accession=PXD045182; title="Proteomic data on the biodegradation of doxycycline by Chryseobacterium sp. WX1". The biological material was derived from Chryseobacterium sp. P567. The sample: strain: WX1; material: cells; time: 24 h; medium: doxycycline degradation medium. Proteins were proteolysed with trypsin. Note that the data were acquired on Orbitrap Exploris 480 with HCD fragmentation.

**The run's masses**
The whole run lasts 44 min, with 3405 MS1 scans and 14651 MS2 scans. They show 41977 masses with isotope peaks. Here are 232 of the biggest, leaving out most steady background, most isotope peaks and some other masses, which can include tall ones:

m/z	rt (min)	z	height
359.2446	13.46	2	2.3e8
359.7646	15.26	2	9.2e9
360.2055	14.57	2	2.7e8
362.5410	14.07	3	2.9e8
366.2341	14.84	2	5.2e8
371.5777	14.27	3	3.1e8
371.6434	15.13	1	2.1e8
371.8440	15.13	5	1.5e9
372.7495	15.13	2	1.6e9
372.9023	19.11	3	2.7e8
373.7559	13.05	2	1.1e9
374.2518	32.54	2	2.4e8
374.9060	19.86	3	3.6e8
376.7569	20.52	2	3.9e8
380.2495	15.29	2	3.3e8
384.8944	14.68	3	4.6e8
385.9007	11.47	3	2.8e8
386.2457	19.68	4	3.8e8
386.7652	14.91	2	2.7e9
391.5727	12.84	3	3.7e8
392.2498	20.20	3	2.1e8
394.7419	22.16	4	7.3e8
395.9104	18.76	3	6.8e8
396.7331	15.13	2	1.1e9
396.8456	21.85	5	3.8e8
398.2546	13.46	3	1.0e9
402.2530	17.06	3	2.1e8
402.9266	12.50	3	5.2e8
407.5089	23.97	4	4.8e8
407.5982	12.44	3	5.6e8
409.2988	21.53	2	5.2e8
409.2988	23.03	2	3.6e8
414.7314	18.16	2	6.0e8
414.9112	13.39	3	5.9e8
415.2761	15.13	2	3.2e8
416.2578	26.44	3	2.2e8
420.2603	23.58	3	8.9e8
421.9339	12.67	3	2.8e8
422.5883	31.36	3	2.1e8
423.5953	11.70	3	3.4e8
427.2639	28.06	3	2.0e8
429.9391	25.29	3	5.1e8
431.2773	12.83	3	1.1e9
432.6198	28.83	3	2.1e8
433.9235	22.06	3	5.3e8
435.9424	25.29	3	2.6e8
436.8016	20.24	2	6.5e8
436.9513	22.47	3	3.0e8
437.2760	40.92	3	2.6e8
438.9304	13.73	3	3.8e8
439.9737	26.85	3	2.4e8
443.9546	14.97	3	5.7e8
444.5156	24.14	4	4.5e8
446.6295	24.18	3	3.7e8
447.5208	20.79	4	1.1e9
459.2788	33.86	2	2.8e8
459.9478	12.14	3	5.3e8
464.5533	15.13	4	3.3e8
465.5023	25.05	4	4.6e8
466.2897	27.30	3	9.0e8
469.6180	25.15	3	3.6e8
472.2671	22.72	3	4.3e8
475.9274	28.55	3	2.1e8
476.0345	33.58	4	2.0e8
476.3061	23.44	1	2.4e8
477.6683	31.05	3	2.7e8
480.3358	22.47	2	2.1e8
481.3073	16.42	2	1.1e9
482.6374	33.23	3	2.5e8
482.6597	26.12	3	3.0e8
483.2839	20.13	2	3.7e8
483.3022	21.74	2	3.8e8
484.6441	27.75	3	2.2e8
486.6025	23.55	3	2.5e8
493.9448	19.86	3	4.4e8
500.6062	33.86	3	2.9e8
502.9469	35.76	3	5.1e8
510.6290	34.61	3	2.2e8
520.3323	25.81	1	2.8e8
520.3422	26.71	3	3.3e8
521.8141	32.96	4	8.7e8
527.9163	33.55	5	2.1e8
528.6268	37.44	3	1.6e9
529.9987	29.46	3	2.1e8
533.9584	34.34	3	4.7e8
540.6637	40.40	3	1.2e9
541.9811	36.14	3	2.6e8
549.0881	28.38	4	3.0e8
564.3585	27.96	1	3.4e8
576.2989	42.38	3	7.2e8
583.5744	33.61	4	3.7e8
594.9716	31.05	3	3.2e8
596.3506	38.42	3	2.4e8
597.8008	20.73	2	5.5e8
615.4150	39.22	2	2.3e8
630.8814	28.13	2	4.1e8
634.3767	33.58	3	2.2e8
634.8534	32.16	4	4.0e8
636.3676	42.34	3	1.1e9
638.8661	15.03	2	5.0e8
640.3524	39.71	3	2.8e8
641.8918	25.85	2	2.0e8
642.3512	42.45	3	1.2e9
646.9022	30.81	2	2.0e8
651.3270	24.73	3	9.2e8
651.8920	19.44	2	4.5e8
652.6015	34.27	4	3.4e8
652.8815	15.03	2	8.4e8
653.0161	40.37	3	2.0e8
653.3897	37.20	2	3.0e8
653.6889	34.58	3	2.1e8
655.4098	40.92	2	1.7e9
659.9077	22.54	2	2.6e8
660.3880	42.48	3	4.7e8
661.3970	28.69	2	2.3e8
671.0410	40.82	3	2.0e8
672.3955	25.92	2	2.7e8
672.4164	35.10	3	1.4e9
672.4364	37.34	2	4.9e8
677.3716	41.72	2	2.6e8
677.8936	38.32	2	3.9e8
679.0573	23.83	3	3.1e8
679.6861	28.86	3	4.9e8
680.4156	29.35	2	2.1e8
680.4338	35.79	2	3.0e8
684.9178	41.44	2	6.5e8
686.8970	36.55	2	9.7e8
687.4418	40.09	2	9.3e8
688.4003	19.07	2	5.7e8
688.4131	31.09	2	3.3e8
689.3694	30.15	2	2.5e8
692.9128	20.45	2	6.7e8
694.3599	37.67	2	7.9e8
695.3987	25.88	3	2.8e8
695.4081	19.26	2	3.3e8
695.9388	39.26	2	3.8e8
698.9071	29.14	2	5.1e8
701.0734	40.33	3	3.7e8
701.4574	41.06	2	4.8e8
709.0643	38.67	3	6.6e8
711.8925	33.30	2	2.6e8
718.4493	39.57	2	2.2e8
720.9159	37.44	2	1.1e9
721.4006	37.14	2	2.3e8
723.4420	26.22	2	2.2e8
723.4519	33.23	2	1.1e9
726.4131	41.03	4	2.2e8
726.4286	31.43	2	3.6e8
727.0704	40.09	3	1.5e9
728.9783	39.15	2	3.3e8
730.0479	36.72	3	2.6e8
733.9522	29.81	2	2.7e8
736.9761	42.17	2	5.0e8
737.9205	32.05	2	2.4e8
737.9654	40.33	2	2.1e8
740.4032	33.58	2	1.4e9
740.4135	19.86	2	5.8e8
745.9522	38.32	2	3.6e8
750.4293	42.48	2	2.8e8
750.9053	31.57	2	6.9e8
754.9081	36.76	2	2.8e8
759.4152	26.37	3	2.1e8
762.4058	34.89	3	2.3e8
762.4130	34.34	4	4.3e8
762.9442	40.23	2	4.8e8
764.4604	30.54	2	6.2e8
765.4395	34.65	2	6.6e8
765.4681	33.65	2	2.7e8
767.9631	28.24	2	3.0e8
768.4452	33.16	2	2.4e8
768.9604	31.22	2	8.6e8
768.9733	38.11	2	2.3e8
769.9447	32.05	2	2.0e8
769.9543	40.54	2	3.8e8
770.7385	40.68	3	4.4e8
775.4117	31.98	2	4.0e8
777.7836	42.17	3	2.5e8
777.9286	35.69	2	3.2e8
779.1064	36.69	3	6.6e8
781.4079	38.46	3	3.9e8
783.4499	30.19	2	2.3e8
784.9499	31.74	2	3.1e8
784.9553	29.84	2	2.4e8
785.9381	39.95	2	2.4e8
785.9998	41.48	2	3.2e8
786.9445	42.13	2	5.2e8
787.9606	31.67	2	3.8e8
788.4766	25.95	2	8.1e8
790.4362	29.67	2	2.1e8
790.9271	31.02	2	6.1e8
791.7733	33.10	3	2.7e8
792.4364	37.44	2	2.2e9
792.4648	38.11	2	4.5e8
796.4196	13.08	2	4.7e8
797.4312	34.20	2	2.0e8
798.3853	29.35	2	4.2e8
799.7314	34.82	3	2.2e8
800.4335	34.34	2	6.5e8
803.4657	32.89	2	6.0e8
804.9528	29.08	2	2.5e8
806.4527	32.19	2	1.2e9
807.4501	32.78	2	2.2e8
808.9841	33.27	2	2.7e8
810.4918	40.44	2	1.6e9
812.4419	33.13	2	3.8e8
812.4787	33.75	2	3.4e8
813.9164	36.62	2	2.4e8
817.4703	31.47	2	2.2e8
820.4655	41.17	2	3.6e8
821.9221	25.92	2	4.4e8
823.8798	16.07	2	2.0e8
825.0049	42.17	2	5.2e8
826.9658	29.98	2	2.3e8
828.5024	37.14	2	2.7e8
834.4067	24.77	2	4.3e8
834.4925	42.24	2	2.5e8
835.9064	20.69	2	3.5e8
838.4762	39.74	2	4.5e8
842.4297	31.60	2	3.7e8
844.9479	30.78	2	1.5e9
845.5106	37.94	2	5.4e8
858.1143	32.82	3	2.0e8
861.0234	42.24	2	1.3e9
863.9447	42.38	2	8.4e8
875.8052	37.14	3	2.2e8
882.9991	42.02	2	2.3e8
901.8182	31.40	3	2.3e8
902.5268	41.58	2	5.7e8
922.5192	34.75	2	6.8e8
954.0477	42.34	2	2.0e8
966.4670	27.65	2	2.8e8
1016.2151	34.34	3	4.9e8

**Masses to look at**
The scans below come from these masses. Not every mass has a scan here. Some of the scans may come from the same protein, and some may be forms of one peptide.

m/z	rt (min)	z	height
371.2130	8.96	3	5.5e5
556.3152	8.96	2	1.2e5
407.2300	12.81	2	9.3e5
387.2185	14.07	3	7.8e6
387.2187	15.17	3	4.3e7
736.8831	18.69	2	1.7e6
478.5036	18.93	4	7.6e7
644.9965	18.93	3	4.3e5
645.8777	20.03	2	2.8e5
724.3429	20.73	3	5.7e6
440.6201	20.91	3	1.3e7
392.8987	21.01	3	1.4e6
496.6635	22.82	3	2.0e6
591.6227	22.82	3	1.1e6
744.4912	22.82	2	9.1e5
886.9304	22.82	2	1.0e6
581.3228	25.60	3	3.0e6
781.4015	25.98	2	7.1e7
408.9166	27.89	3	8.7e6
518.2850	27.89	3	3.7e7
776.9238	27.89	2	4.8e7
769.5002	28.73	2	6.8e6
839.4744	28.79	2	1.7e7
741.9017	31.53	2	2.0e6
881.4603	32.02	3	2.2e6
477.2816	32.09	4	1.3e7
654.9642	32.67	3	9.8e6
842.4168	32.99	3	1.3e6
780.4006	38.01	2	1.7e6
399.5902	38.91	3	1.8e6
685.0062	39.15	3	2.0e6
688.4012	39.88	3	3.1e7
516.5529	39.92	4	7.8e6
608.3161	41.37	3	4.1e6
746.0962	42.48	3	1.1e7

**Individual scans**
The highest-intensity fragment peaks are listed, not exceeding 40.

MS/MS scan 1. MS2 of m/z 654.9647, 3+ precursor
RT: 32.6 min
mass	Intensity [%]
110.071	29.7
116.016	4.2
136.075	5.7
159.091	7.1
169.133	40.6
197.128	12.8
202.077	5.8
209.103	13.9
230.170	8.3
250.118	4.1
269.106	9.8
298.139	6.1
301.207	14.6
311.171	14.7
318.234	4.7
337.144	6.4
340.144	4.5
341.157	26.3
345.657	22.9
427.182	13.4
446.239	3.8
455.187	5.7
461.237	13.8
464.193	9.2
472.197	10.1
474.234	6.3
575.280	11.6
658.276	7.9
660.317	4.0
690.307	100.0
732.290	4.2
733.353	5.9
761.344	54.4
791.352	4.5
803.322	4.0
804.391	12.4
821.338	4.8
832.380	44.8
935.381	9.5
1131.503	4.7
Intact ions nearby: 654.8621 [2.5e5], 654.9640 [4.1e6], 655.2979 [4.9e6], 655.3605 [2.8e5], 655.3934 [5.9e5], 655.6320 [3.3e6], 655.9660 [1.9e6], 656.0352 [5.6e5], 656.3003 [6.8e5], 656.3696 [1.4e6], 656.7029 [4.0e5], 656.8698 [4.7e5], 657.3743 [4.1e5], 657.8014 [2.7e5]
Labelled peaks:
  110.071 imm H
  136.075 imm Y
  159.091 imm W
  169.133 int PV-28
  197.128 int PV
  209.103 int HA
  230.170 cleaved tag
  269.106 int MH
  301.207 b1
  311.171 int PVN
  340.144 int MHA
  341.157 y3
  455.187 int WMH
  461.237 b2
  464.193 int NYW
  472.197 y4
  474.234 int PVNY
  575.280 b3
  658.276 y5
  660.317 int PVNYW
  690.307 b4
  733.353 a5
  761.344 b5
  791.352 int PVNYWM
  804.391 a6
  821.338 y6
  832.380 b6
  935.381 y7
  1131.503 y9
Sequence: [TMT6plex]-AC[Carbamidomethyl]NDAAPVNYWMHAN
Certainty: confident, 99%

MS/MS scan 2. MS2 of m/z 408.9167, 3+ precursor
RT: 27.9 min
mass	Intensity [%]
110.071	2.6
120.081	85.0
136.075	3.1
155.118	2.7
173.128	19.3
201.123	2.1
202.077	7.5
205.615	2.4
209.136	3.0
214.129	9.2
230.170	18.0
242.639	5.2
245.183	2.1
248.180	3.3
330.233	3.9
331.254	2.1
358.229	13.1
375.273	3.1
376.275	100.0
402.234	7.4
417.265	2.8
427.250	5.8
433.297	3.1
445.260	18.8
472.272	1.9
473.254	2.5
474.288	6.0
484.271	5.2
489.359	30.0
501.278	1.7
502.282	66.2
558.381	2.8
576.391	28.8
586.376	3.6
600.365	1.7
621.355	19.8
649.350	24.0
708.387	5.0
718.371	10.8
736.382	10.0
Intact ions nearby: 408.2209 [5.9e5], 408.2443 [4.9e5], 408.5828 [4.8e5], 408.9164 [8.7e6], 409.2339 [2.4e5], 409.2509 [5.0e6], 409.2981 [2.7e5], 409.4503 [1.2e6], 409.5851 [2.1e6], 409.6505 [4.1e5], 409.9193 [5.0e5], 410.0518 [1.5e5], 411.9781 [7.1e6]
Labelled peaks:
  120.081 imm F
  173.128 int SL-28
  201.123 int SL
  230.170 cleaved tag
  245.183 y2^2
  330.233 a1
  358.229 b1
  376.275 y1
  417.265 a2
  427.250 b2-18
  445.260 b2
  474.288 a3
  484.271 b3-18
  489.359 y2
  502.282 b3
  558.381 y3-18
  576.391 y3
  621.355 a4
  649.350 b4
  708.387 a5
  718.371 b5-18
  736.382 b5
Sequence: [TMT6plex]-QSGFSLK[TMT6plex]
Certainty: confident, 99%

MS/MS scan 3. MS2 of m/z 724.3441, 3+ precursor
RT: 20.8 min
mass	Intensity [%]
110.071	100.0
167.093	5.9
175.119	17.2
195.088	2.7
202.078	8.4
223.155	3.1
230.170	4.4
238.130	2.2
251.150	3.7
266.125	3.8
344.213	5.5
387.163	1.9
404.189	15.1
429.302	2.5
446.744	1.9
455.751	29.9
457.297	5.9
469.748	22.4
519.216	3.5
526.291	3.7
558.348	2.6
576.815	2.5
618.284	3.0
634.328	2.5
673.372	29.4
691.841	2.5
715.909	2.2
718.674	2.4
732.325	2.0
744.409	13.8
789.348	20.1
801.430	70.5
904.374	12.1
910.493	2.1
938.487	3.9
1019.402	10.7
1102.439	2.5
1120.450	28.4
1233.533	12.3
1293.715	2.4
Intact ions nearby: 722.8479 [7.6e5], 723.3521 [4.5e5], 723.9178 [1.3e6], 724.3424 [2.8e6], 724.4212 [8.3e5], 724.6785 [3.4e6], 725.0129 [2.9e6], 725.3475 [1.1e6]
Labelled peaks:
  110.071 imm H
  167.093 int GH-28
  175.119 y1
  195.088 int GH
  223.155 int HL-28
  230.170 cleaved tag
  251.150 int HL
  266.125 int AGH
  344.213 b1
  387.163 y3-17
  404.189 y3
  429.302 a2
  457.297 b2
  469.748 b7^2
  519.216 y4
  526.291 b8^2
  558.348 b3
  576.815 b9^2
  618.284 y5
  634.328 b10^2
  673.372 b4
  691.841 b11^2
  718.674 prec-17^3
  732.325 y6
  744.409 b5
  789.348 y7
  801.430 b6
  904.374 y8
  910.493 a7
  938.487 b7
  1019.402 y9
  1102.439 y10-18
  1120.450 y10
  1233.533 y11
Sequence: [TMT6plex]-NITDAGHLTDDGNVDNDR
Certainty: confident, 99%

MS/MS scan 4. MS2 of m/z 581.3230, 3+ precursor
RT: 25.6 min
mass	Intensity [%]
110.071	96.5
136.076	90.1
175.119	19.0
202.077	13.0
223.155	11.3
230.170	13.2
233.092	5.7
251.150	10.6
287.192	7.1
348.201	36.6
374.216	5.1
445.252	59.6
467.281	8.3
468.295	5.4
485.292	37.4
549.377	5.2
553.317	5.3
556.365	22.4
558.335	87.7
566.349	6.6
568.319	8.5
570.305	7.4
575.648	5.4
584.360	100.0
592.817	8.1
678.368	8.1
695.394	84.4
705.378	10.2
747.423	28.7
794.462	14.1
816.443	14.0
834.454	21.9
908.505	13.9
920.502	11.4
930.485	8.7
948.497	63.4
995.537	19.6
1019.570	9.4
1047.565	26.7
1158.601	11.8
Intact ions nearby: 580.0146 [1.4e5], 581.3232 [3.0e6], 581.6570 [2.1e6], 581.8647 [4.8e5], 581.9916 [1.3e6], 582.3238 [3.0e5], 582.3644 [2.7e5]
Labelled peaks:
  110.071 imm H
  136.076 imm Y
  175.119 y1
  223.155 int HL-28
  230.170 cleaved tag
  251.150 int HL
  287.192 b1
  348.201 y6^2
  445.252 y4
  467.281 b3-18
  485.292 b3
  556.365 a4
  558.335 y5
  566.349 b4-18
  575.648 prec-17^3
  584.360 b4
  592.817 b9^2
  678.368 y6-17
  695.394 y6
  747.423 b5
  794.462 y7
  816.443 b6-18
  834.454 b6
  908.505 y8
  920.502 a7
  930.485 b7-18
  948.497 b7
  995.537 y9
  1019.570 a8
  1047.565 b8
  1158.601 y10
Sequence: [TMT6plex]-GPTVYSNVHLGNVR
Certainty: confident, 99%

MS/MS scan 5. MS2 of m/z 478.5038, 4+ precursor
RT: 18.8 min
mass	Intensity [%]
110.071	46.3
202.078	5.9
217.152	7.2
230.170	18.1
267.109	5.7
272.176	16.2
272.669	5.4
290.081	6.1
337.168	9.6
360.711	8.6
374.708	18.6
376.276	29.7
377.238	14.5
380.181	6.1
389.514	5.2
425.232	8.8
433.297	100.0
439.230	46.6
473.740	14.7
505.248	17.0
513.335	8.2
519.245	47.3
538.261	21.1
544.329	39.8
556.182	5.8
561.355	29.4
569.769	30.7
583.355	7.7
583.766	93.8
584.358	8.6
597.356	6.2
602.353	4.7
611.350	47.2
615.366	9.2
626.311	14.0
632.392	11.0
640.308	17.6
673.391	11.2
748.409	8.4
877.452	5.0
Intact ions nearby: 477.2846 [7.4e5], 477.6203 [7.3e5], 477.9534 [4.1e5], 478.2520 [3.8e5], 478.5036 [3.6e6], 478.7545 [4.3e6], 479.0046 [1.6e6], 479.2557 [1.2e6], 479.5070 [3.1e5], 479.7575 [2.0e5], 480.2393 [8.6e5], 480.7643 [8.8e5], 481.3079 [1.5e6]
Labelled peaks:
  110.071 imm H
  217.152 y2^2
  230.170 cleaved tag
  267.109 int HE
  272.669 y3-17^2
  290.081 int EC[Carbamidomethyl]
  374.708 b4^2
  376.276 y1
  377.238 b1
  389.514 b7^3
  433.297 y2
  439.230 b5^2
  519.245 b6^2
  544.329 y3-17
  556.182 int HEC[Carbamidomethyl]E
  561.355 y3
  583.355 a3
  583.766 b7^2
  611.350 b3
  615.366 y4-17
  632.392 y4
  640.308 b8^2
  748.409 b4
  877.452 b5
Sequence: [TMT6plex]-FPHHEC[Carbamidomethyl]EIAQGK[TMT6plex]
Certainty: confident, 99%

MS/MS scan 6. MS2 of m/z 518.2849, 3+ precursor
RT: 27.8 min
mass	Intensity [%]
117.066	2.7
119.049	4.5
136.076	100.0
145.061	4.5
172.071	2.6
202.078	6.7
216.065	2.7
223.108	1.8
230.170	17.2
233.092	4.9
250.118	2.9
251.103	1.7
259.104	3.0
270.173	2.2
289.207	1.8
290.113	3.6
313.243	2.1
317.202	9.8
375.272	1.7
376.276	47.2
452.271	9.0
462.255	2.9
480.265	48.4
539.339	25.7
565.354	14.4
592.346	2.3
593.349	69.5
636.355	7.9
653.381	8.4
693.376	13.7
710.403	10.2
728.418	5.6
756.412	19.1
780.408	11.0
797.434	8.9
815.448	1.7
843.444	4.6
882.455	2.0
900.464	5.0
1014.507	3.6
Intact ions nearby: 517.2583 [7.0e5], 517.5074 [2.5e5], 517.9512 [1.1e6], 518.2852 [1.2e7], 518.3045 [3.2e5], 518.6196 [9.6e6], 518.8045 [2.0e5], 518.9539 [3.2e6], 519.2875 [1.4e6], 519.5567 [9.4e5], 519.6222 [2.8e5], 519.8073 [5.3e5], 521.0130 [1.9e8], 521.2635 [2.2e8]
Labelled peaks:
  117.066 int SG-28
  136.076 imm Y
  145.061 int SG
  172.071 int GN
  223.108 int YS-28
  230.170 cleaved tag
  233.092 int YS-18
  251.103 int YS
  259.104 int SGN
  270.173 y2^2
  289.207 a1
  317.202 b1
  376.276 y1
  452.271 a2
  462.255 b2-18
  480.265 b2
  539.339 y2
  565.354 a3
  593.349 b3
  636.355 y3-17
  653.381 y3
  693.376 y4-17
  710.403 y4
  728.418 a4
  756.412 b4
  780.408 y5-17
  797.434 y5
  815.448 a5
  843.444 b5
  882.455 b6-18
  900.464 b6
  1014.507 b7
Sequence: [TMT6plex]-SYLYSGNYK[TMT6plex]
Certainty: confident, 99%

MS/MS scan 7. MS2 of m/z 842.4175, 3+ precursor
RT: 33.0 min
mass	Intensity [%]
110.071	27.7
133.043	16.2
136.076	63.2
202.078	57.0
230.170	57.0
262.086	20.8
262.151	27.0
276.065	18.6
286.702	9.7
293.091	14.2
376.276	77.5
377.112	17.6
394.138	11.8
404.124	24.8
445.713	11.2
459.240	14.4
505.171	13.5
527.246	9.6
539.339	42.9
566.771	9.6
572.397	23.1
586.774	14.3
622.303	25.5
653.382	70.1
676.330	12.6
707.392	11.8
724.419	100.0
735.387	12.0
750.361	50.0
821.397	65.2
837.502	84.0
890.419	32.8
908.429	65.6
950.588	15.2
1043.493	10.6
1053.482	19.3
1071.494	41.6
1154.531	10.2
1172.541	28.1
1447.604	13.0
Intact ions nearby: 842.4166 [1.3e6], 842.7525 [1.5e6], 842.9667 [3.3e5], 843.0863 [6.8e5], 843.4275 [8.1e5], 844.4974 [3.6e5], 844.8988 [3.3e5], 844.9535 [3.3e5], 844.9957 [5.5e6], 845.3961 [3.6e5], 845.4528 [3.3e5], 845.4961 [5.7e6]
Labelled peaks:
  133.043 imm C(cam)
  136.076 imm Y
  230.170 cleaved tag
  262.086 int TC[Carbamidomethyl]
  276.065 int C[Carbamidomethyl]D
  376.276 y1
  377.112 int TC[Carbamidomethyl]D
  404.124 int C[Carbamidomethyl]DQ
  459.240 b2
  505.171 int TC[Carbamidomethyl]DQ
  539.339 y2
  622.303 b3
  653.382 y3
  707.392 y4-17
  724.419 y4
  750.361 b4
  821.397 b5
  837.502 y5
  890.419 b6-18
  908.429 b6
  950.588 y6
  1043.493 a7
  1053.482 b7-18
  1071.494 b7
  1154.531 b8-18
  1172.541 b8
  1447.604 b10
Sequence: [TMT6plex]-DNYQASYTC[Carbamidomethyl]DQIIANYK[TMT6plex]
Certainty: confident, 99%

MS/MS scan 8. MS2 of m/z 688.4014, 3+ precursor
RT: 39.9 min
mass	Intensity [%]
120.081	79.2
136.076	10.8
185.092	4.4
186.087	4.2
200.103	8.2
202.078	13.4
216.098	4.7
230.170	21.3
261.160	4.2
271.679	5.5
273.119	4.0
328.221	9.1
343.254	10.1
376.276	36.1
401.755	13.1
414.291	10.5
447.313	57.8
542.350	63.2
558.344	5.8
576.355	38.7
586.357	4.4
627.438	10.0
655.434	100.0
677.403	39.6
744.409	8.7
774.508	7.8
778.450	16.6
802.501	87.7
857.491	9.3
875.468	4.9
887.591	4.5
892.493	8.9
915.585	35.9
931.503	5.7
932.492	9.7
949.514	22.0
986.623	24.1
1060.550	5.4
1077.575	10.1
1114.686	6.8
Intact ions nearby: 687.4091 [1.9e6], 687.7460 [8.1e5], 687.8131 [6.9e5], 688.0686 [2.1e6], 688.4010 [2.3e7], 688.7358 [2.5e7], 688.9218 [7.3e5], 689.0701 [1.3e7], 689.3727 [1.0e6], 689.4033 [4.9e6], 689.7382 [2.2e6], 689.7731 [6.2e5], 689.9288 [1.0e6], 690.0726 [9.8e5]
Labelled peaks:
  120.081 imm F
  186.087 int QG
  200.103 int AQ
  216.098 int NT
  230.170 cleaved tag
  261.160 int IF
  273.119 int GNT
  343.254 b1
  376.276 y1
  414.291 b2
  447.313 y2
  542.350 b3
  558.344 y3-18
  576.355 y3
  627.438 a4
  655.434 b4
  677.403 y4
  774.508 a5
  778.450 y5
  802.501 b5
  875.468 y6-17
  887.591 a6
  892.493 y6
  915.585 b6
  931.503 y7-18
  932.492 y7-17
  949.514 y7
  986.623 b7
  1060.550 y8-17
  1077.575 y8
  1114.686 b8
Sequence: [TMT6plex]-LAQIFIAQGNTTEAK[TMT6plex]
Certainty: confident, 99%

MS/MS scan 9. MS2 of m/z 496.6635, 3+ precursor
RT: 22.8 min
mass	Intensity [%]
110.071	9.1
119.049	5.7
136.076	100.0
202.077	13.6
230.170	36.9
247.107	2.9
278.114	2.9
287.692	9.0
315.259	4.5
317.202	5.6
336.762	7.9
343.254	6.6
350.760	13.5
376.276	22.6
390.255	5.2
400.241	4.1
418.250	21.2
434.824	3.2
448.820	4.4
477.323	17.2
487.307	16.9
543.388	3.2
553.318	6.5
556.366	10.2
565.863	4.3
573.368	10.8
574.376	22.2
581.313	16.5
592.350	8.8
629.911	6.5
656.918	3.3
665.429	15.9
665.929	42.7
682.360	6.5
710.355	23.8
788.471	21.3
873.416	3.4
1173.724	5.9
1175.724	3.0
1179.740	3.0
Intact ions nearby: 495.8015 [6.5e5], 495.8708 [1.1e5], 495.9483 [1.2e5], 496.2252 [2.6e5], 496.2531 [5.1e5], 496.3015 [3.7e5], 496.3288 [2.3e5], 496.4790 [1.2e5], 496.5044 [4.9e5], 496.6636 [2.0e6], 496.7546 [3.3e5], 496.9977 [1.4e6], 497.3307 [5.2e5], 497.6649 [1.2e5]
Labelled peaks:
  230.170 cleaved tag
  315.259 a1
  343.254 b1
  350.760 b2^2
  376.276 y1
  448.820 b4^2
  487.307 y2-18
  573.368 y6^2
  592.350 y3
  788.471 y5
Sequence: [TMT6plex]-LK[TMT6plex]PVSEK[TMT6plex]
Certainty: fairly confident, 95%

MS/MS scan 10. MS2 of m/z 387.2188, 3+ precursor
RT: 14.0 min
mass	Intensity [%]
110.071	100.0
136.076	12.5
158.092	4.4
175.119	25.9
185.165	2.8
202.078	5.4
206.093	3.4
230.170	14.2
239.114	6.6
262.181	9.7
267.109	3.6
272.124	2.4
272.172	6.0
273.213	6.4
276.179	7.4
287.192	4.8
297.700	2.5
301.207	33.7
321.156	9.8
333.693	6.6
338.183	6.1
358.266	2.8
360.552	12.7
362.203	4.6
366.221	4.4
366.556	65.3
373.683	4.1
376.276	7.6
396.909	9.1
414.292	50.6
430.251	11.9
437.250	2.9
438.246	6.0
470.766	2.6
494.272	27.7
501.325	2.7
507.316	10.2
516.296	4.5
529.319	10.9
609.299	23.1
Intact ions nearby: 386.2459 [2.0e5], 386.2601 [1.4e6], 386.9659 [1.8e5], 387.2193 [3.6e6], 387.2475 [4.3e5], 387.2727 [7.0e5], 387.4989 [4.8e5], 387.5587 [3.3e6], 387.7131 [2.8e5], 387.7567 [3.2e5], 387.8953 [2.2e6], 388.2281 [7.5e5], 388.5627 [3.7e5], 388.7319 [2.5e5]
Labelled peaks:
  110.071 imm H
  136.076 imm Y
  158.092 y1-17
  175.119 y1
  230.170 cleaved tag
  272.124 int N[Deamidated]GV
  273.213 a1
  276.179 b3^2
  301.207 b1
  321.156 y2-17
  333.693 b4^2
  338.183 y2
  362.203 b5^2
  373.683 y6^2
  414.292 b2
  437.250 y3
  494.272 y4
  609.299 y5
Sequence: [TMT6plex]-ALHN[Deamidated]GVYR
Certainty: confident, 99%

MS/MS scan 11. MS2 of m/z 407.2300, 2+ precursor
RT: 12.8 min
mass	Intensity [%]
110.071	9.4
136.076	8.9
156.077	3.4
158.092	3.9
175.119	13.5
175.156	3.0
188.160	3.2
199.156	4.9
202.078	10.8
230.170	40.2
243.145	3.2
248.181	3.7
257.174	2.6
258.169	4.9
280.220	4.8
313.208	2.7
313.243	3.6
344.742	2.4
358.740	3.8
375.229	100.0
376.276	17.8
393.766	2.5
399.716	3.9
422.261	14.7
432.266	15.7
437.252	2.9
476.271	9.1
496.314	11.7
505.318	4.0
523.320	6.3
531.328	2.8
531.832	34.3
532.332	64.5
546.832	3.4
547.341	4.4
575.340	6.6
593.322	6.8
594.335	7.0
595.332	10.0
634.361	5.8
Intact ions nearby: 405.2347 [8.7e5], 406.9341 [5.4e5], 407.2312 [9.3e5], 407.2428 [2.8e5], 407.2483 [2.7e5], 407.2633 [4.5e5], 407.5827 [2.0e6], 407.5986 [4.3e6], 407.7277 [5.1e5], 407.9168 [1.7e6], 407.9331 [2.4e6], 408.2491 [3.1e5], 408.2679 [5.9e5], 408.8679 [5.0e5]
Labelled peaks: no assignments
Sequence: no reliable match

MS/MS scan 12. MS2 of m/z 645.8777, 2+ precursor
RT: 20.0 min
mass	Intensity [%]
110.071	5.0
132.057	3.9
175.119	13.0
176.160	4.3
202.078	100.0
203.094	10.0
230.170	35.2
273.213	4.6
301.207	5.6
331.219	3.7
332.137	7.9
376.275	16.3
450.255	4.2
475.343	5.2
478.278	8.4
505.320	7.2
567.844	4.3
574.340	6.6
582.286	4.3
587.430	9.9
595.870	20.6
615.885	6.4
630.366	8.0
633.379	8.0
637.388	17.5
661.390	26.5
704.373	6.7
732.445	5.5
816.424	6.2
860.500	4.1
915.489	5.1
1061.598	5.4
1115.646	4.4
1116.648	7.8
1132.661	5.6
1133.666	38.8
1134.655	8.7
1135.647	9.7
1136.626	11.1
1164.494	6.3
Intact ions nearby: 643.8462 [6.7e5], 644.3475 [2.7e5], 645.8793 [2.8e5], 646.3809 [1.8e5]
Labelled peaks: no assignments
Sequence: no peptide assigned

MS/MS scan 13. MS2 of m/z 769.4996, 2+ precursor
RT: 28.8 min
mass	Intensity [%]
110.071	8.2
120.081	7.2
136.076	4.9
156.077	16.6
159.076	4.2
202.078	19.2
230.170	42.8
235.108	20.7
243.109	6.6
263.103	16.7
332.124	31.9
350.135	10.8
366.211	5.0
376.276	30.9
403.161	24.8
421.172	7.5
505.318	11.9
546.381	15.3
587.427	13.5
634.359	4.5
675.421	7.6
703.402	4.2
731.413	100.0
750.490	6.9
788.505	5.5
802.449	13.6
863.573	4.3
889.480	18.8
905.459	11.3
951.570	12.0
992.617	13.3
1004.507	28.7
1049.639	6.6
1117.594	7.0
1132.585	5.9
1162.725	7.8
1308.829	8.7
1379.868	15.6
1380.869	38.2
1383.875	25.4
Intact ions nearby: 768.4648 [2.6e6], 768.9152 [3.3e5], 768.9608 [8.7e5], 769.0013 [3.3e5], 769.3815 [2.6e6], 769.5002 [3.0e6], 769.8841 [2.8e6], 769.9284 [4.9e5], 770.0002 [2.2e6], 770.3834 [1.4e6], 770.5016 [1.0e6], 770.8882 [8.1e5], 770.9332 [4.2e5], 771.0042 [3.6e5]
Labelled peaks:
  136.076 imm Y
  230.170 cleaved tag
  376.276 y1
  546.381 y3
  587.427 b1
  675.421 y4
  750.490 b2
  788.505 y5
  863.573 b3
  951.570 y6
  992.617 b4
  1049.639 b5
  1162.725 b6
Sequence: [TMT6plex]-K[TMT6plex]YLEGIK[TMT6plex]
Certainty: fairly confident, 95%

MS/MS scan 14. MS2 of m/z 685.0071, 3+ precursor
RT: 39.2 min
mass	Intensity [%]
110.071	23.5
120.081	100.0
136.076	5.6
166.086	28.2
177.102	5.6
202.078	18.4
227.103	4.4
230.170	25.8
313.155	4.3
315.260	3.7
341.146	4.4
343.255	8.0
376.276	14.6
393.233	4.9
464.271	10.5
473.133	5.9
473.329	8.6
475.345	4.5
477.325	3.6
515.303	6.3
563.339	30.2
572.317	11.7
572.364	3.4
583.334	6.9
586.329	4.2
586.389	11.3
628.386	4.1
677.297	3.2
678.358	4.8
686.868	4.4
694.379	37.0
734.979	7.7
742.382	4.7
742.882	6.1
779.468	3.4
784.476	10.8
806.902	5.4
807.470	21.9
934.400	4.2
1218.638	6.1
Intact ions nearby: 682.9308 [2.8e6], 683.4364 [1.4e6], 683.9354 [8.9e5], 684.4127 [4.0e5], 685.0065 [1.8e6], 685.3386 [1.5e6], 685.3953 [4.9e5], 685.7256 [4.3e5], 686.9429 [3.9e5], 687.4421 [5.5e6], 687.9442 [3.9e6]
Labelled peaks:
  110.071 imm H
  120.081 imm F
  136.076 imm Y
  166.086 y1
  227.103 int PE
  230.170 cleaved tag
  313.155 y2
  341.146 int PEN
  393.233 b1
  464.271 b2
  563.339 b3
  677.297 int PENAHQ
  678.358 b10^2
  694.379 b4
  742.382 b11^2
  742.882 b11^2 iso1
  779.468 a5
  806.902 b12^2
  807.470 b5
  1218.638 b9
Sequence: [TMT6plex]-YAVMIPENAHQEAGFF
Certainty: confident, 99%

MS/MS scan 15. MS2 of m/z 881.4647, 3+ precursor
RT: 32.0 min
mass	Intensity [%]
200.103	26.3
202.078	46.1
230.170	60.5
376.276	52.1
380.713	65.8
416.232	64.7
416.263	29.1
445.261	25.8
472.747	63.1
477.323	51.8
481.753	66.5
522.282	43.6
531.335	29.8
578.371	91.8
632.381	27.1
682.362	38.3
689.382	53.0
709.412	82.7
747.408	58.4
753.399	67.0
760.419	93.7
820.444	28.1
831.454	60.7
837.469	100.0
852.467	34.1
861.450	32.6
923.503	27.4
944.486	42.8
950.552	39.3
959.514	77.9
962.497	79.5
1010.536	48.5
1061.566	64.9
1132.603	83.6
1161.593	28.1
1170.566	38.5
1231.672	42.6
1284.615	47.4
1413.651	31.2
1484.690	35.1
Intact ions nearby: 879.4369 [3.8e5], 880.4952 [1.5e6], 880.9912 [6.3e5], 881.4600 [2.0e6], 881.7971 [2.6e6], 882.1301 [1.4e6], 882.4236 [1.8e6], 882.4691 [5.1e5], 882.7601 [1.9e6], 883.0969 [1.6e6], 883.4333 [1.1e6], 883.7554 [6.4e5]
Labelled peaks:
  230.170 cleaved tag
  376.276 y1
  477.323 y2
  531.335 b3
  578.371 y3
  632.381 b4
  709.412 y4
  747.408 b5
  820.444 y5-17
  837.469 y5
  861.450 b6
  944.486 b7-18
  950.552 y6
  962.497 b7
  1061.566 b8
  1132.603 b9
  1231.672 b10
Sequence: [TMT6plex]-STITDNTVAVQGM[Oxidation]EIQMTTK[TMT6plex]
Certainty: confident, 99%

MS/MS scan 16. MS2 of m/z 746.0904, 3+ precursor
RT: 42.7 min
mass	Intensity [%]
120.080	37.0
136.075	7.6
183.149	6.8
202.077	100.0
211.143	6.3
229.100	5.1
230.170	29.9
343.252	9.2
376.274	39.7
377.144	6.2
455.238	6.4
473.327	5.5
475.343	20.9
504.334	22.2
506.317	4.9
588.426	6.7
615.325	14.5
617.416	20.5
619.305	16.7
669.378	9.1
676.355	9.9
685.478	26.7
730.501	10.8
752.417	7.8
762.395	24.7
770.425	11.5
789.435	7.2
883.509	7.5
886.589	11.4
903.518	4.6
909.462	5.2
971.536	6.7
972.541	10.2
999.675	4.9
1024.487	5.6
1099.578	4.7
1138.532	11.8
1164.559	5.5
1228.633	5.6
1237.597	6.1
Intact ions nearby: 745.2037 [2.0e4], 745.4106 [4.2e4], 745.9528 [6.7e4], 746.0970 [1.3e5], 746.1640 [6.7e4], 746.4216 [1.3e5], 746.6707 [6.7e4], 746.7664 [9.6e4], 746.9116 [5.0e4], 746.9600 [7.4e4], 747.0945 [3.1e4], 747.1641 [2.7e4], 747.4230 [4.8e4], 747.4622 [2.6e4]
Labelled peaks:
  120.080 imm F
  230.170 cleaved tag
  376.274 y1
  377.144 int FDN
  504.334 y2
  615.325 b4
  617.416 y3
  730.501 y4
  762.395 b5
  886.589 y6
  909.462 b6
  999.675 y7
  1024.487 b7
  1138.532 b8
  1237.597 b9
Sequence: [TMT6plex]-EGAQFFDNVIGVILQK[TMT6plex]
Certainty: fairly confident, 90%

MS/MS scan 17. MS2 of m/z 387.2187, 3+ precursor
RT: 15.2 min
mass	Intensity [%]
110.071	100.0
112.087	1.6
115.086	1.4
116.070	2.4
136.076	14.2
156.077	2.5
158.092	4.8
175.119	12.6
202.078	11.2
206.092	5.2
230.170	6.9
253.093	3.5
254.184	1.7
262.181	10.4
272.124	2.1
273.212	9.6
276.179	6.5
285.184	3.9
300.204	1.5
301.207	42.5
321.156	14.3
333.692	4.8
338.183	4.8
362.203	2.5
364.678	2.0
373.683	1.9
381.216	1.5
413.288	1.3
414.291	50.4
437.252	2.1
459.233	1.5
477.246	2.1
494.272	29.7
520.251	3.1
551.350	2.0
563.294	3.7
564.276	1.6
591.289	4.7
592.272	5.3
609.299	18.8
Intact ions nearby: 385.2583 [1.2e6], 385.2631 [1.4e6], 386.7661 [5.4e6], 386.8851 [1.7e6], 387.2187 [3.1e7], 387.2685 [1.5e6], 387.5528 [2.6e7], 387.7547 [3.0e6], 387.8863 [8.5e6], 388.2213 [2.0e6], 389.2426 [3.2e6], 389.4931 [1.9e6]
Same precursor as scan 10. The peaks in common include that scan's b4^2, b5^2, y1, y2, y3, y4, y5 and y6^2.
Labelled peaks:
  110.071 imm H
  112.087 imm R-17
  136.076 imm Y
  158.092 y1-17
  175.119 y1
  230.170 cleaved tag
  253.093 int HN[Deamidated]
  272.124 int N[Deamidated]GV
  273.212 a1
  276.179 b3^2
  301.207 b1
  321.156 y2-17
  333.692 b4^2
  338.183 y2
  362.203 b5^2
  373.683 y6^2
  381.216 prec-18^3
  414.291 b2
  437.252 y3
  477.246 y4-17
  494.272 y4
  551.350 b3
  592.272 y5-17
  609.299 y5
Sequence: [TMT6plex]-ALHN[Deamidated]GVYR
Certainty: confident, 99%

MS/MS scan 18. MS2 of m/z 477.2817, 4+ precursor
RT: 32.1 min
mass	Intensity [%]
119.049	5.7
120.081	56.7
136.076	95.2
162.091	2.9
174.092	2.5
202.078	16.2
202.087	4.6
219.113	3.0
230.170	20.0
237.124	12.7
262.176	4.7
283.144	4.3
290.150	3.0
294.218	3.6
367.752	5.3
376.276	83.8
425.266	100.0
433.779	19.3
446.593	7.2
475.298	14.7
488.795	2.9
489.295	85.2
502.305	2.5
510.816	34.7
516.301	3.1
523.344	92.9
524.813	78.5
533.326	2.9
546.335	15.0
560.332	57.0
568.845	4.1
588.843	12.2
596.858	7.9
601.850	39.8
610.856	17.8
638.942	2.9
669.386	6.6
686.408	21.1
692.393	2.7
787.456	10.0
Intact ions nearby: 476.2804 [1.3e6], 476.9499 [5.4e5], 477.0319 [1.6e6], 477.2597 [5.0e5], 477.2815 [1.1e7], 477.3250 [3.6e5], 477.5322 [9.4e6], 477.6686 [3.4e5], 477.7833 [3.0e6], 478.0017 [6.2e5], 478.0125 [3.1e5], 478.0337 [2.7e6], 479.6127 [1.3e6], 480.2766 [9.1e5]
Labelled peaks:
  120.081 imm F
  136.076 imm Y
  230.170 cleaved tag
  262.176 y2^2
  294.218 b1^2
  367.752 b2^2
  376.276 y1
  425.266 b3^2
  489.295 b4^2
  516.301 b5-17^2
  523.344 y2
  524.813 b5^2
  560.332 b6^2
  601.850 b7-18^2
  610.856 b7^2
  669.386 y3-17
  686.408 y3
  692.393 b8^2
  787.456 y4
Sequence: [TMT6plex]-K[TMT6plex]FDQAATYFK[TMT6plex]
Certainty: confident, 99%

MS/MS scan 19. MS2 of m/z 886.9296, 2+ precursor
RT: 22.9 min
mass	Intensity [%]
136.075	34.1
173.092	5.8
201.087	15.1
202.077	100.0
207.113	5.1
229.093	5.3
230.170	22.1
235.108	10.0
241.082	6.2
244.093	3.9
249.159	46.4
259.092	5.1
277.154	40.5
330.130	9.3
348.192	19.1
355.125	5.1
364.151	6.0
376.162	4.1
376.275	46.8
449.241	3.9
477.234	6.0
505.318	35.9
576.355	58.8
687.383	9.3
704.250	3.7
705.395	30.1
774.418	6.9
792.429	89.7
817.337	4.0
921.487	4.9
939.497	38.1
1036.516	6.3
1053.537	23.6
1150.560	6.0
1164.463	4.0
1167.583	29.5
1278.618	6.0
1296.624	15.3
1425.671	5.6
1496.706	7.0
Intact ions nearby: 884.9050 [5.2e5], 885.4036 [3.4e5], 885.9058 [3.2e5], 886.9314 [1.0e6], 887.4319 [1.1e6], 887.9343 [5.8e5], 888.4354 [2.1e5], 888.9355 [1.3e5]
Labelled peaks:
  136.075 imm Y
  173.092 int AE-28
  201.087 int AE
  207.113 int YA-28
  229.093 int NN
  230.170 cleaved tag
  235.108 int YA
  241.082 int EE-18
  244.093 int EN
  249.159 a2
  259.092 int EE
  277.154 b2
  330.130 int AEE
  348.192 b3
  364.151 int YAE
  376.162 int NNF
  376.275 y1
  449.241 a4
  477.234 b4
  505.318 y2
  576.355 y3
  687.383 y4-18
  705.395 y4
  774.418 y5-18
  792.429 y5
  817.337 b7-17
  921.487 y6-18
  939.497 y6
  1036.516 y7-17
  1053.537 y7
  1150.560 y8-17
  1167.583 y8
  1278.618 y9-18
  1296.624 y9
  1425.671 y10
  1496.706 y11
Sequence: LYAEENNFSEAEK[TMT6plex]
Certainty: confident, 99%

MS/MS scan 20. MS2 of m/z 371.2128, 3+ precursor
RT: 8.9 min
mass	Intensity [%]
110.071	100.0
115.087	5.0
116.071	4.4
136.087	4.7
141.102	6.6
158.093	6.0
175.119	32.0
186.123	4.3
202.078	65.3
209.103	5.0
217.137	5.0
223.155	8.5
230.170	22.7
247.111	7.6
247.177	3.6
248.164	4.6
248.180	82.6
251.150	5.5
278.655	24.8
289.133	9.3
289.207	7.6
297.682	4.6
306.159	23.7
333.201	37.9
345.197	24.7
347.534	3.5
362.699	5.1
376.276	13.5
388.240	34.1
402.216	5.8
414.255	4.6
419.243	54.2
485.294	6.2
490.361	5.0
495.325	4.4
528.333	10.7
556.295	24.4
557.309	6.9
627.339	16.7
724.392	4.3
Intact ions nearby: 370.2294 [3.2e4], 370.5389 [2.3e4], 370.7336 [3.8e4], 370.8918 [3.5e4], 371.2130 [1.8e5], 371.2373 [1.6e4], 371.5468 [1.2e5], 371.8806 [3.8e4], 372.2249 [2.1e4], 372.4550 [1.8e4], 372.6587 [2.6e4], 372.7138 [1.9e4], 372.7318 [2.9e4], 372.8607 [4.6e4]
Labelled peaks:
  110.071 imm H
  158.093 y1-17
  175.119 y1
  209.103 int AH
  223.155 int HI-28
  230.170 cleaved tag
  251.150 int HI
  278.655 y4^2
  289.133 y2-17
  306.159 y2
  362.699 y6^2
  388.240 b2
  402.216 y3-17
  419.243 y3
  485.294 b3
  627.339 y5
  724.392 y6
Sequence: [TMT6plex]-ASPAHIMR
Certainty: confident, 99%

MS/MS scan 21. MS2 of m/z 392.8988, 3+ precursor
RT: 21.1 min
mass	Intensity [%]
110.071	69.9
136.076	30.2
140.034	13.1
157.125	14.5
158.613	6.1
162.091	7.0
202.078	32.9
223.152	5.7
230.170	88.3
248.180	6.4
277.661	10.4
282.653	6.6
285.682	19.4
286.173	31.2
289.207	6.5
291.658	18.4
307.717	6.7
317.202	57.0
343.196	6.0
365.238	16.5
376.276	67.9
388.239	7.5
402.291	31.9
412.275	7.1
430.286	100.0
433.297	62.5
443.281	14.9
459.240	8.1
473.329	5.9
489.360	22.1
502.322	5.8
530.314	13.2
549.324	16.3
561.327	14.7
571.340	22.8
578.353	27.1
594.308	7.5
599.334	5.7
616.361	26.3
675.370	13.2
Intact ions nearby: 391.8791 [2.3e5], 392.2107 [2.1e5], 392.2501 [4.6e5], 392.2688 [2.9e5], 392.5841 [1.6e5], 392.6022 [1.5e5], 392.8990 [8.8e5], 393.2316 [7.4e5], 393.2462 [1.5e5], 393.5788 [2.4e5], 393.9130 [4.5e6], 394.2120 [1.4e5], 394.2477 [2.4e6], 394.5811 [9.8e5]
Labelled peaks:
  230.170 cleaved tag
  289.207 a1
  317.202 b1
  376.276 y1
  402.291 a2
  412.275 b2-18
  430.286 b2
  433.297 y2
  502.322 y3
  561.327 b3
  599.334 y4-17
  616.361 y4
  675.370 b4
Sequence: [TMT6plex]-SLMNS[Dehydrated]GK[TMT6plex]
Certainty: fairly confident, 90%

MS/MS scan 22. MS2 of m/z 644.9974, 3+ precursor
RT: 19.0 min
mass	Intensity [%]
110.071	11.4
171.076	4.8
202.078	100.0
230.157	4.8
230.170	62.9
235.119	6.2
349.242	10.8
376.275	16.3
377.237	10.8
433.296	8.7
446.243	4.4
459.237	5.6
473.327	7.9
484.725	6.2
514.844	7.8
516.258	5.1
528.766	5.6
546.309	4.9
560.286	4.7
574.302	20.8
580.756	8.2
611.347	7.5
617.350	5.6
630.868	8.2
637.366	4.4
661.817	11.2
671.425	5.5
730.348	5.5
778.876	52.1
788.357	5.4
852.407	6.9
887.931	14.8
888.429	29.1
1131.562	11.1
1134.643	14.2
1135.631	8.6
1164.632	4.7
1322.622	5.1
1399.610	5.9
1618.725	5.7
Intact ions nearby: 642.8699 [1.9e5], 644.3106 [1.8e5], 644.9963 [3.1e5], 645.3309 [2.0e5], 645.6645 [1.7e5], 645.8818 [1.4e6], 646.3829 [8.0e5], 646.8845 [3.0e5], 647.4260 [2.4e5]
Against scan 5, this peptide measures about 21.98 Da heavier. Shared peaks include that scan's b1, b3, y1 and y2.
Labelled peaks:
  110.071 imm H
  230.170 cleaved tag
  349.242 a1
  376.275 y1
  377.237 b1
  433.296 y2
  528.766 y7^2
  611.347 b3
  661.817 y9^2
  730.348 y10^2
  778.876 y11^2
  1322.622 y9
Sequence: [TMT6plex]-FPHHEC[Carbamidomethyl]EIAQGK[TMT6plex] with a sodium ion in place of a proton (+21.982 Da) (unlocalised)
Certainty: fairly confident, 90%

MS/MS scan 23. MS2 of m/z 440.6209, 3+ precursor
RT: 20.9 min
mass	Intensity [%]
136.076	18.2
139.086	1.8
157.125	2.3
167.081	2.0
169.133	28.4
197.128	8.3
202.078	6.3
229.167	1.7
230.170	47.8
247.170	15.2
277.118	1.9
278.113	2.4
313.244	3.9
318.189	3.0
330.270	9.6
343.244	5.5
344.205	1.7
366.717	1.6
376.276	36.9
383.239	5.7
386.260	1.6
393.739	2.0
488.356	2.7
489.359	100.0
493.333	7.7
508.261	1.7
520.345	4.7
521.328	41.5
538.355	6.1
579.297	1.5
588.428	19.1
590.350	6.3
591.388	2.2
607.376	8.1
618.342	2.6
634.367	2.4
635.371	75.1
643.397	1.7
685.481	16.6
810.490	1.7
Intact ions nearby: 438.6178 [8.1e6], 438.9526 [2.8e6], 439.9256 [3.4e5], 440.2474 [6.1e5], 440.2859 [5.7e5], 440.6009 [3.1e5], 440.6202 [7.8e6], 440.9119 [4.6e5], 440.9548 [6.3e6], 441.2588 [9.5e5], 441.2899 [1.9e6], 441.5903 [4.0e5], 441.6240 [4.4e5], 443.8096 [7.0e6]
Labelled peaks:
  136.076 imm Y
  169.133 int PV-28
  197.128 int PV
  229.167 y4^3
  230.170 cleaved tag
  278.113 int YN
  318.189 b3^2
  330.270 a1
  343.244 y4^2
  366.717 b4^2
  376.276 y1
  489.359 y2
  493.333 a2
  521.328 b2
  588.428 y3
  607.376 a3
  618.342 b3-17
  635.371 b3
  685.481 y4
Sequence: K[TMT6plex]YNPVLK[TMT6plex]
Certainty: leaning, 75%

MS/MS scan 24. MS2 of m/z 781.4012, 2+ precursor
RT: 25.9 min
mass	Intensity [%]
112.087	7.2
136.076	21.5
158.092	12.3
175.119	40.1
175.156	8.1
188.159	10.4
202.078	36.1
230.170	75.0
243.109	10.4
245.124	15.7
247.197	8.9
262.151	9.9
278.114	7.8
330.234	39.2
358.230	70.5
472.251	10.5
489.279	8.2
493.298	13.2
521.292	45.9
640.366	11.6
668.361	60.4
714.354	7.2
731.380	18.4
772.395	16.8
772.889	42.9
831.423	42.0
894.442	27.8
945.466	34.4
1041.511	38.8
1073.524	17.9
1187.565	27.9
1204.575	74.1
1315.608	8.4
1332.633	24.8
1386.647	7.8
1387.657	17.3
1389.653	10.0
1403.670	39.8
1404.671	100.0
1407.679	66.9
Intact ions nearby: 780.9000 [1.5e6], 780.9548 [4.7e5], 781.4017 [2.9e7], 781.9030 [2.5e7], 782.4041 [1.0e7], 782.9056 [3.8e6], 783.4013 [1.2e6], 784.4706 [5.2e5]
Labelled peaks:
  112.087 imm R-17
  136.076 imm Y
  158.092 y1-17
  175.119 y1
  230.170 cleaved tag
  243.109 int NQ
  245.124 y2-17
  262.151 y2
  278.114 int YN
  330.234 a1
  358.230 b1
  472.251 y4-17
  489.279 y4
  493.298 a2
  521.292 b2
  640.366 a3
  668.361 b3
  714.354 y6-17
  731.380 y6
  772.395 prec-18^2
  772.889 prec-17^2
  831.423 b4
  894.442 y7
  945.466 b5
  1041.511 y8
  1073.524 b6
  1187.565 b7
  1204.575 y9
Sequence: [TMT6plex]-QYFYNQNLSR
Certainty: confident, 99%

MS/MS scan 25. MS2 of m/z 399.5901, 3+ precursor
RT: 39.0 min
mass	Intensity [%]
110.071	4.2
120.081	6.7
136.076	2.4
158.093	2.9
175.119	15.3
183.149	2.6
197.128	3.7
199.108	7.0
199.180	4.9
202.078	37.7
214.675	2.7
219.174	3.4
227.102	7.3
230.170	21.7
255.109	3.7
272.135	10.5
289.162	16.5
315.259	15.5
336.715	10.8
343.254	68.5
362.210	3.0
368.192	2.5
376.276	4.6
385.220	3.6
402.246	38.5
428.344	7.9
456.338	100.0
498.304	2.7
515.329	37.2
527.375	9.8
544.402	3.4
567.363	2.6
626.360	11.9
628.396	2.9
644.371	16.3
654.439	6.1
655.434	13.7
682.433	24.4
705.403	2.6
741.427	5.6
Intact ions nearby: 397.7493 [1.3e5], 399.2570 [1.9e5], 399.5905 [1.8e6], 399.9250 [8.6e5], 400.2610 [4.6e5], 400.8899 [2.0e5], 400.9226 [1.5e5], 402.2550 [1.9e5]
Labelled peaks:
  158.093 y1-17
  175.119 y1
  199.108 int PE-28
  227.102 int PE
  230.170 cleaved tag
  272.135 y2-17
  289.162 y2
  315.259 a1
  343.254 b1
  362.210 y6-18^2
  385.220 y3-17
  402.246 y3
  428.344 a2
  456.338 b2
  498.304 y4-17
  515.329 y4
  626.360 y5-18
  644.371 y5
  654.439 a4
  682.433 b4
  741.427 y6
Sequence: [TMT6plex]-LIPELLNR
Certainty: confident, 99%

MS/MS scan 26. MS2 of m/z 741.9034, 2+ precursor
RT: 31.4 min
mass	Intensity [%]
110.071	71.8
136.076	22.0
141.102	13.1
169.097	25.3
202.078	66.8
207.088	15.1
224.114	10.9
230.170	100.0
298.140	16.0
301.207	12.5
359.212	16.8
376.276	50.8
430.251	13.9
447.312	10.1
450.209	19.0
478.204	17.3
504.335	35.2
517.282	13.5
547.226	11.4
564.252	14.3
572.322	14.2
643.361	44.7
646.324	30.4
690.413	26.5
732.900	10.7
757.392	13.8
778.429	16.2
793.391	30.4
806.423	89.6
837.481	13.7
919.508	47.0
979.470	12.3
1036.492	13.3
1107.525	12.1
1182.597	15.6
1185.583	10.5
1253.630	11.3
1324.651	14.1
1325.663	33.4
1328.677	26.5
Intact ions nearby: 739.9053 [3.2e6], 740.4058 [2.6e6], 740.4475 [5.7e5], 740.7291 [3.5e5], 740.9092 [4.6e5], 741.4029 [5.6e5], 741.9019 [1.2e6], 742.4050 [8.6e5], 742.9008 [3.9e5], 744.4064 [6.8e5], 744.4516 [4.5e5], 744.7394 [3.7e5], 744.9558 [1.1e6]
Labelled peaks:
  230.170 cleaved tag
  301.207 b1
  376.276 y1
  447.312 y2
  504.335 y3
  517.282 b3
  646.324 b4
  690.413 y4
  732.900 prec-18^2
  793.391 b5
  837.481 y5
  979.470 b6
  1036.492 b7
  1107.525 b8
  1182.597 y8
Sequence: [TMT6plex]-ASEEFWGAK[TMT6plex]
Certainty: confident, 99%

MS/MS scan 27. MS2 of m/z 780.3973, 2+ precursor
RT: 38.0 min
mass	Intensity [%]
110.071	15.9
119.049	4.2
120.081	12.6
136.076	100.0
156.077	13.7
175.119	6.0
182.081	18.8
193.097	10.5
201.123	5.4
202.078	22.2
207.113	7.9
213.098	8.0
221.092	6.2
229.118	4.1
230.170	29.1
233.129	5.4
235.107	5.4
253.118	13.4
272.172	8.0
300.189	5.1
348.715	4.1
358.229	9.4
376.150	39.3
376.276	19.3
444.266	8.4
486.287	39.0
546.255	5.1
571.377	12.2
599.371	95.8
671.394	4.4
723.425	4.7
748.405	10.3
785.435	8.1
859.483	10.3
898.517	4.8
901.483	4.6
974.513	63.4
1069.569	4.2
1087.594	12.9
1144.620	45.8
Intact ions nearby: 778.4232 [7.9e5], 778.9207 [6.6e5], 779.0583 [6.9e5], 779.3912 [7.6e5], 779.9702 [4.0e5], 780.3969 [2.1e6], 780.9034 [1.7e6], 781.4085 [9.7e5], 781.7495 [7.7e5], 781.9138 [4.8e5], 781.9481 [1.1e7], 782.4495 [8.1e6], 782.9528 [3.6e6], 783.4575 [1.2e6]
Labelled peaks:
  136.076 imm Y
  182.081 y1
  193.097 int GY-28
  201.123 int DL-28
  221.092 int GY
  229.118 int DL
  230.170 cleaved tag
  235.107 y2-18
  253.118 y2
  358.229 b1
  376.150 int PYD
  486.287 b2
  546.255 int PYDLG
  571.377 a3
  599.371 b3
  859.483 b5
  974.513 b6
  1087.594 b7
  1144.620 b8
Sequence: [TMT6plex]-QQLPYDLGYAY
Certainty: confident, 99%

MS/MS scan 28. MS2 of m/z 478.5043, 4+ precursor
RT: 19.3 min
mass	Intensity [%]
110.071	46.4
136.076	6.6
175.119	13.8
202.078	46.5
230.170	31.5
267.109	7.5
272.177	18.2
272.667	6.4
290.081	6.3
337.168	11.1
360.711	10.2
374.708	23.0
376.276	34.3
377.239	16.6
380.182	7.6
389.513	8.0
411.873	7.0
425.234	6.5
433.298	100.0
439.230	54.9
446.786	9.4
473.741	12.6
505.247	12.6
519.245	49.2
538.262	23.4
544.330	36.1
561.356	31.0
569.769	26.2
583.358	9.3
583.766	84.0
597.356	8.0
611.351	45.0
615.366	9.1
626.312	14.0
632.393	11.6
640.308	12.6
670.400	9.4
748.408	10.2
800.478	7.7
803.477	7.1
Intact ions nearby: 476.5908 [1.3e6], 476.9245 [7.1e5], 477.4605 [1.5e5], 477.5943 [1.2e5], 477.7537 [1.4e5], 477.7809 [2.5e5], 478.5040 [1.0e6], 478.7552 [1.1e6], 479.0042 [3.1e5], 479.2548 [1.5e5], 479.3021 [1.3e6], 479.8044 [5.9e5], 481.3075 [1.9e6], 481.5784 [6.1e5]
The same precursor as scan 5. Shared peaks include scan 5's b6^2, b7^2, b7^3, b8^2, y1, y2, y3 and y4.
Labelled peaks:
  110.071 imm H
  230.170 cleaved tag
  267.109 int HE
  272.667 y3-17^2
  290.081 int EC[Carbamidomethyl]
  374.708 b4^2
  376.276 y1
  377.239 b1
  389.513 b7^3
  433.298 y2
  439.230 b5^2
  519.245 b6^2
  544.330 y3-17
  561.356 y3
  583.358 a3
  583.766 b7^2
  611.351 b3
  615.366 y4-17
  632.393 y4
  640.308 b8^2
  748.408 b4
Sequence: [TMT6plex]-FPHHEC[Carbamidomethyl]EIAQGK[TMT6plex]
Certainty: confident, 99%

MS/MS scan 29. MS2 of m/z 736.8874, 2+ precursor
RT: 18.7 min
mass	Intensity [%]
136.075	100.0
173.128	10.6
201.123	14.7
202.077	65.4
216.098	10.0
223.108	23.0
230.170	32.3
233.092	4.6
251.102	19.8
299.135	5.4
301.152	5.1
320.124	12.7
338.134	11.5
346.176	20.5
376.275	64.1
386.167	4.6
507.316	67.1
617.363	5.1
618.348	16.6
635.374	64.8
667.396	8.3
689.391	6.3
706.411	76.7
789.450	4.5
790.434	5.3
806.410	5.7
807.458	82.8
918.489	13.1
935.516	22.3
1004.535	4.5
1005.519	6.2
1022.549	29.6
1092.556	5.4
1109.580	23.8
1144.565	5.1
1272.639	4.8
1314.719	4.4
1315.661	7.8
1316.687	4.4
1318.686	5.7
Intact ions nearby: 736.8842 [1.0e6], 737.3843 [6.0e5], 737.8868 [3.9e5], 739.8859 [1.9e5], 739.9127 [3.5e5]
Labelled peaks:
  136.075 imm Y
  173.128 a2
  201.123 b2
  216.098 int SQ
  223.108 int SY-28
  230.170 cleaved tag
  233.092 int SY-18
  251.102 int SY
  301.152 int QTA
  320.124 int SYS-18
  338.134 int SYS
  346.176 b3-18
  376.275 y1
  507.316 y2
  617.363 y3-18
  618.348 y3-17
  635.374 y3
  689.391 y4-17
  706.411 y4
  789.450 y5-18
  790.434 y5-17
  807.458 y5
  918.489 y6-17
  935.516 y6
  1004.535 y7-18
  1005.519 y7-17
  1022.549 y7
  1092.556 y8-17
  1109.580 y8
  1272.639 y9
Sequence: LSYSSQTAQMK[TMT6plex]
Certainty: confident, 99%

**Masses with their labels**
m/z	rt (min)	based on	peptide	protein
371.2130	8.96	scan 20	[TMT6plex]-ASPAHIMR	cysS
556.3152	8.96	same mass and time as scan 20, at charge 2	[TMT6plex]-ASPAHIMR	cysS
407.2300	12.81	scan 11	not assigned	-
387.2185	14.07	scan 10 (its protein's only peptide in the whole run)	[TMT6plex]-ALHN[Deamidated]GVYR	Cytosol non-specific dipeptidase (A0A411DQ37) (rests on one peptide)
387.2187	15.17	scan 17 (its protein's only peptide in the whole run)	[TMT6plex]-ALHN[Deamidated]GVYR	Cytosol non-specific dipeptidase (A0A411DQ37) (rests on one peptide)
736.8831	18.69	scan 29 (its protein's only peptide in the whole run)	LSYSSQTAQMK[TMT6plex]	DUF6261 family protein (A0AAJ1VLK4) (rests on one peptide)
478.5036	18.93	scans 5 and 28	[TMT6plex]-FPHHEC[Carbamidomethyl]EIAQGK[TMT6plex]	cysS
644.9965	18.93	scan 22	[TMT6plex]-FPHHEC[Carbamidomethyl]EIAQGK[TMT6plex] + a sodium ion in place of a proton (+21.982 Da) (site open)	cysS
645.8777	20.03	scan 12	not assigned	-
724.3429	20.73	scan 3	[TMT6plex]-NITDAGHLTDDGNVDNDR	cysS
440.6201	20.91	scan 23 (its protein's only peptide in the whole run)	K[TMT6plex]YNPVLK[TMT6plex] (uncertain)	rpmG, if the peptide is right (rests on one peptide)
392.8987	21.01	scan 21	[TMT6plex]-SLMNS[Dehydrated]GK[TMT6plex]	Tetratricopeptide repeat protein (A0A411DH07)
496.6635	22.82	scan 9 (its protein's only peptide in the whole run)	[TMT6plex]-LK[TMT6plex]PVSEK[TMT6plex]	DNA polymerase III, epsilon subunit (A0A1N7QTF1) (rests on one peptide)
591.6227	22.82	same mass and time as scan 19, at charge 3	LYAEENNFSEAEK[TMT6plex]	Tetratricopeptide repeat protein (A0A411DH07)
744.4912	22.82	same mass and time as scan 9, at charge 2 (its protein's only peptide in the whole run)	[TMT6plex]-LK[TMT6plex]PVSEK[TMT6plex]	DNA polymerase III, epsilon subunit (A0A1N7QTF1) (rests on one peptide)
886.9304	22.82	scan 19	LYAEENNFSEAEK[TMT6plex]	Tetratricopeptide repeat protein (A0A411DH07)
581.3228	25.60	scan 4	[TMT6plex]-GPTVYSNVHLGNVR	cysS
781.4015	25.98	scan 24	[TMT6plex]-QYFYNQNLSR	a variant or close relative of Tetratricopeptide repeat protein (A0A411DH07)
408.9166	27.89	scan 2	[TMT6plex]-QSGFSLK[TMT6plex]	cysS
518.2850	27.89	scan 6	[TMT6plex]-SYLYSGNYK[TMT6plex]	Tetratricopeptide repeat protein (A0A411DH07)
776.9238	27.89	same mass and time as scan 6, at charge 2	[TMT6plex]-SYLYSGNYK[TMT6plex]	Tetratricopeptide repeat protein (A0A411DH07)
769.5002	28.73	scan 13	[TMT6plex]-K[TMT6plex]YLEGIK[TMT6plex]	Tetratricopeptide repeat protein (A0A411DH07)
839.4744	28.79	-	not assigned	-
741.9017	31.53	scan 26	[TMT6plex]-ASEEFWGAK[TMT6plex]	Tetratricopeptide repeat protein (A0A411DH07)
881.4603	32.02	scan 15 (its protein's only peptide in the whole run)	[TMT6plex]-STITDNTVAVQGM[Oxidation]EIQMTTK[TMT6plex]	DUF4292 domain-containing protein (A0A411DJZ7) (rests on one peptide)
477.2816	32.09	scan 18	[TMT6plex]-K[TMT6plex]FDQAATYFK[TMT6plex]	Tetratricopeptide repeat protein (A0A411DH07)
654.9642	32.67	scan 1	[TMT6plex]-AC[Carbamidomethyl]NDAAPVNYWMHAN	cysS
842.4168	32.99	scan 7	[TMT6plex]-DNYQASYTC[Carbamidomethyl]DQIIANYK[TMT6plex]	Tetratricopeptide repeat protein (A0A411DH07)
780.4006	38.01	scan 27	[TMT6plex]-QQLPYDLGYAY	Tetratricopeptide repeat protein (A0A411DH07)
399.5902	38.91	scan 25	[TMT6plex]-LIPELLNR	Cation:proton antiporter (A0A411DJ17)
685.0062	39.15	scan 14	[TMT6plex]-YAVMIPENAHQEAGFF	Cation:proton antiporter (A0A411DJ17)
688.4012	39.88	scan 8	[TMT6plex]-LAQIFIAQGNTTEAK[TMT6plex]	a variant or close relative of Tetratricopeptide repeat protein (A0A411DH07)
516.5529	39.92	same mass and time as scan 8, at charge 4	[TMT6plex]-LAQIFIAQGNTTEAK[TMT6plex]	a variant or close relative of Tetratricopeptide repeat protein (A0A411DH07)
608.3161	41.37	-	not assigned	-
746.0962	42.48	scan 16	[TMT6plex]-EGAQFFDNVIGVILQK[TMT6plex]	Tetratricopeptide repeat protein (A0A411DH07)

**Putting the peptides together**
- Scans 1, 2, 3, 4, 5, 20, 22 and 28: 6 peptides of Cysteine--tRNA ligase (cysS, A0A411DND7, Chryseobacterium indologenes). These scans cover residues 30-43, 67-84, 202-209, 248-274 and 360-366 of its 488 residues.
- Scans 6, 7, 8, 13, 16, 18, 19, 21, 24, 26 and 27: 11 peptides of Tetratricopeptide repeat protein (EU348_00025, A0A411DH07, Chryseobacterium indologenes) or of its close relatives.
- Scans 14 and 25: 2 peptides of Cation:proton antiporter (EU348_03645, A0A411DJ17, Chryseobacterium indologenes). These scans cover residues 559-574 and 656-663 of its 707 residues.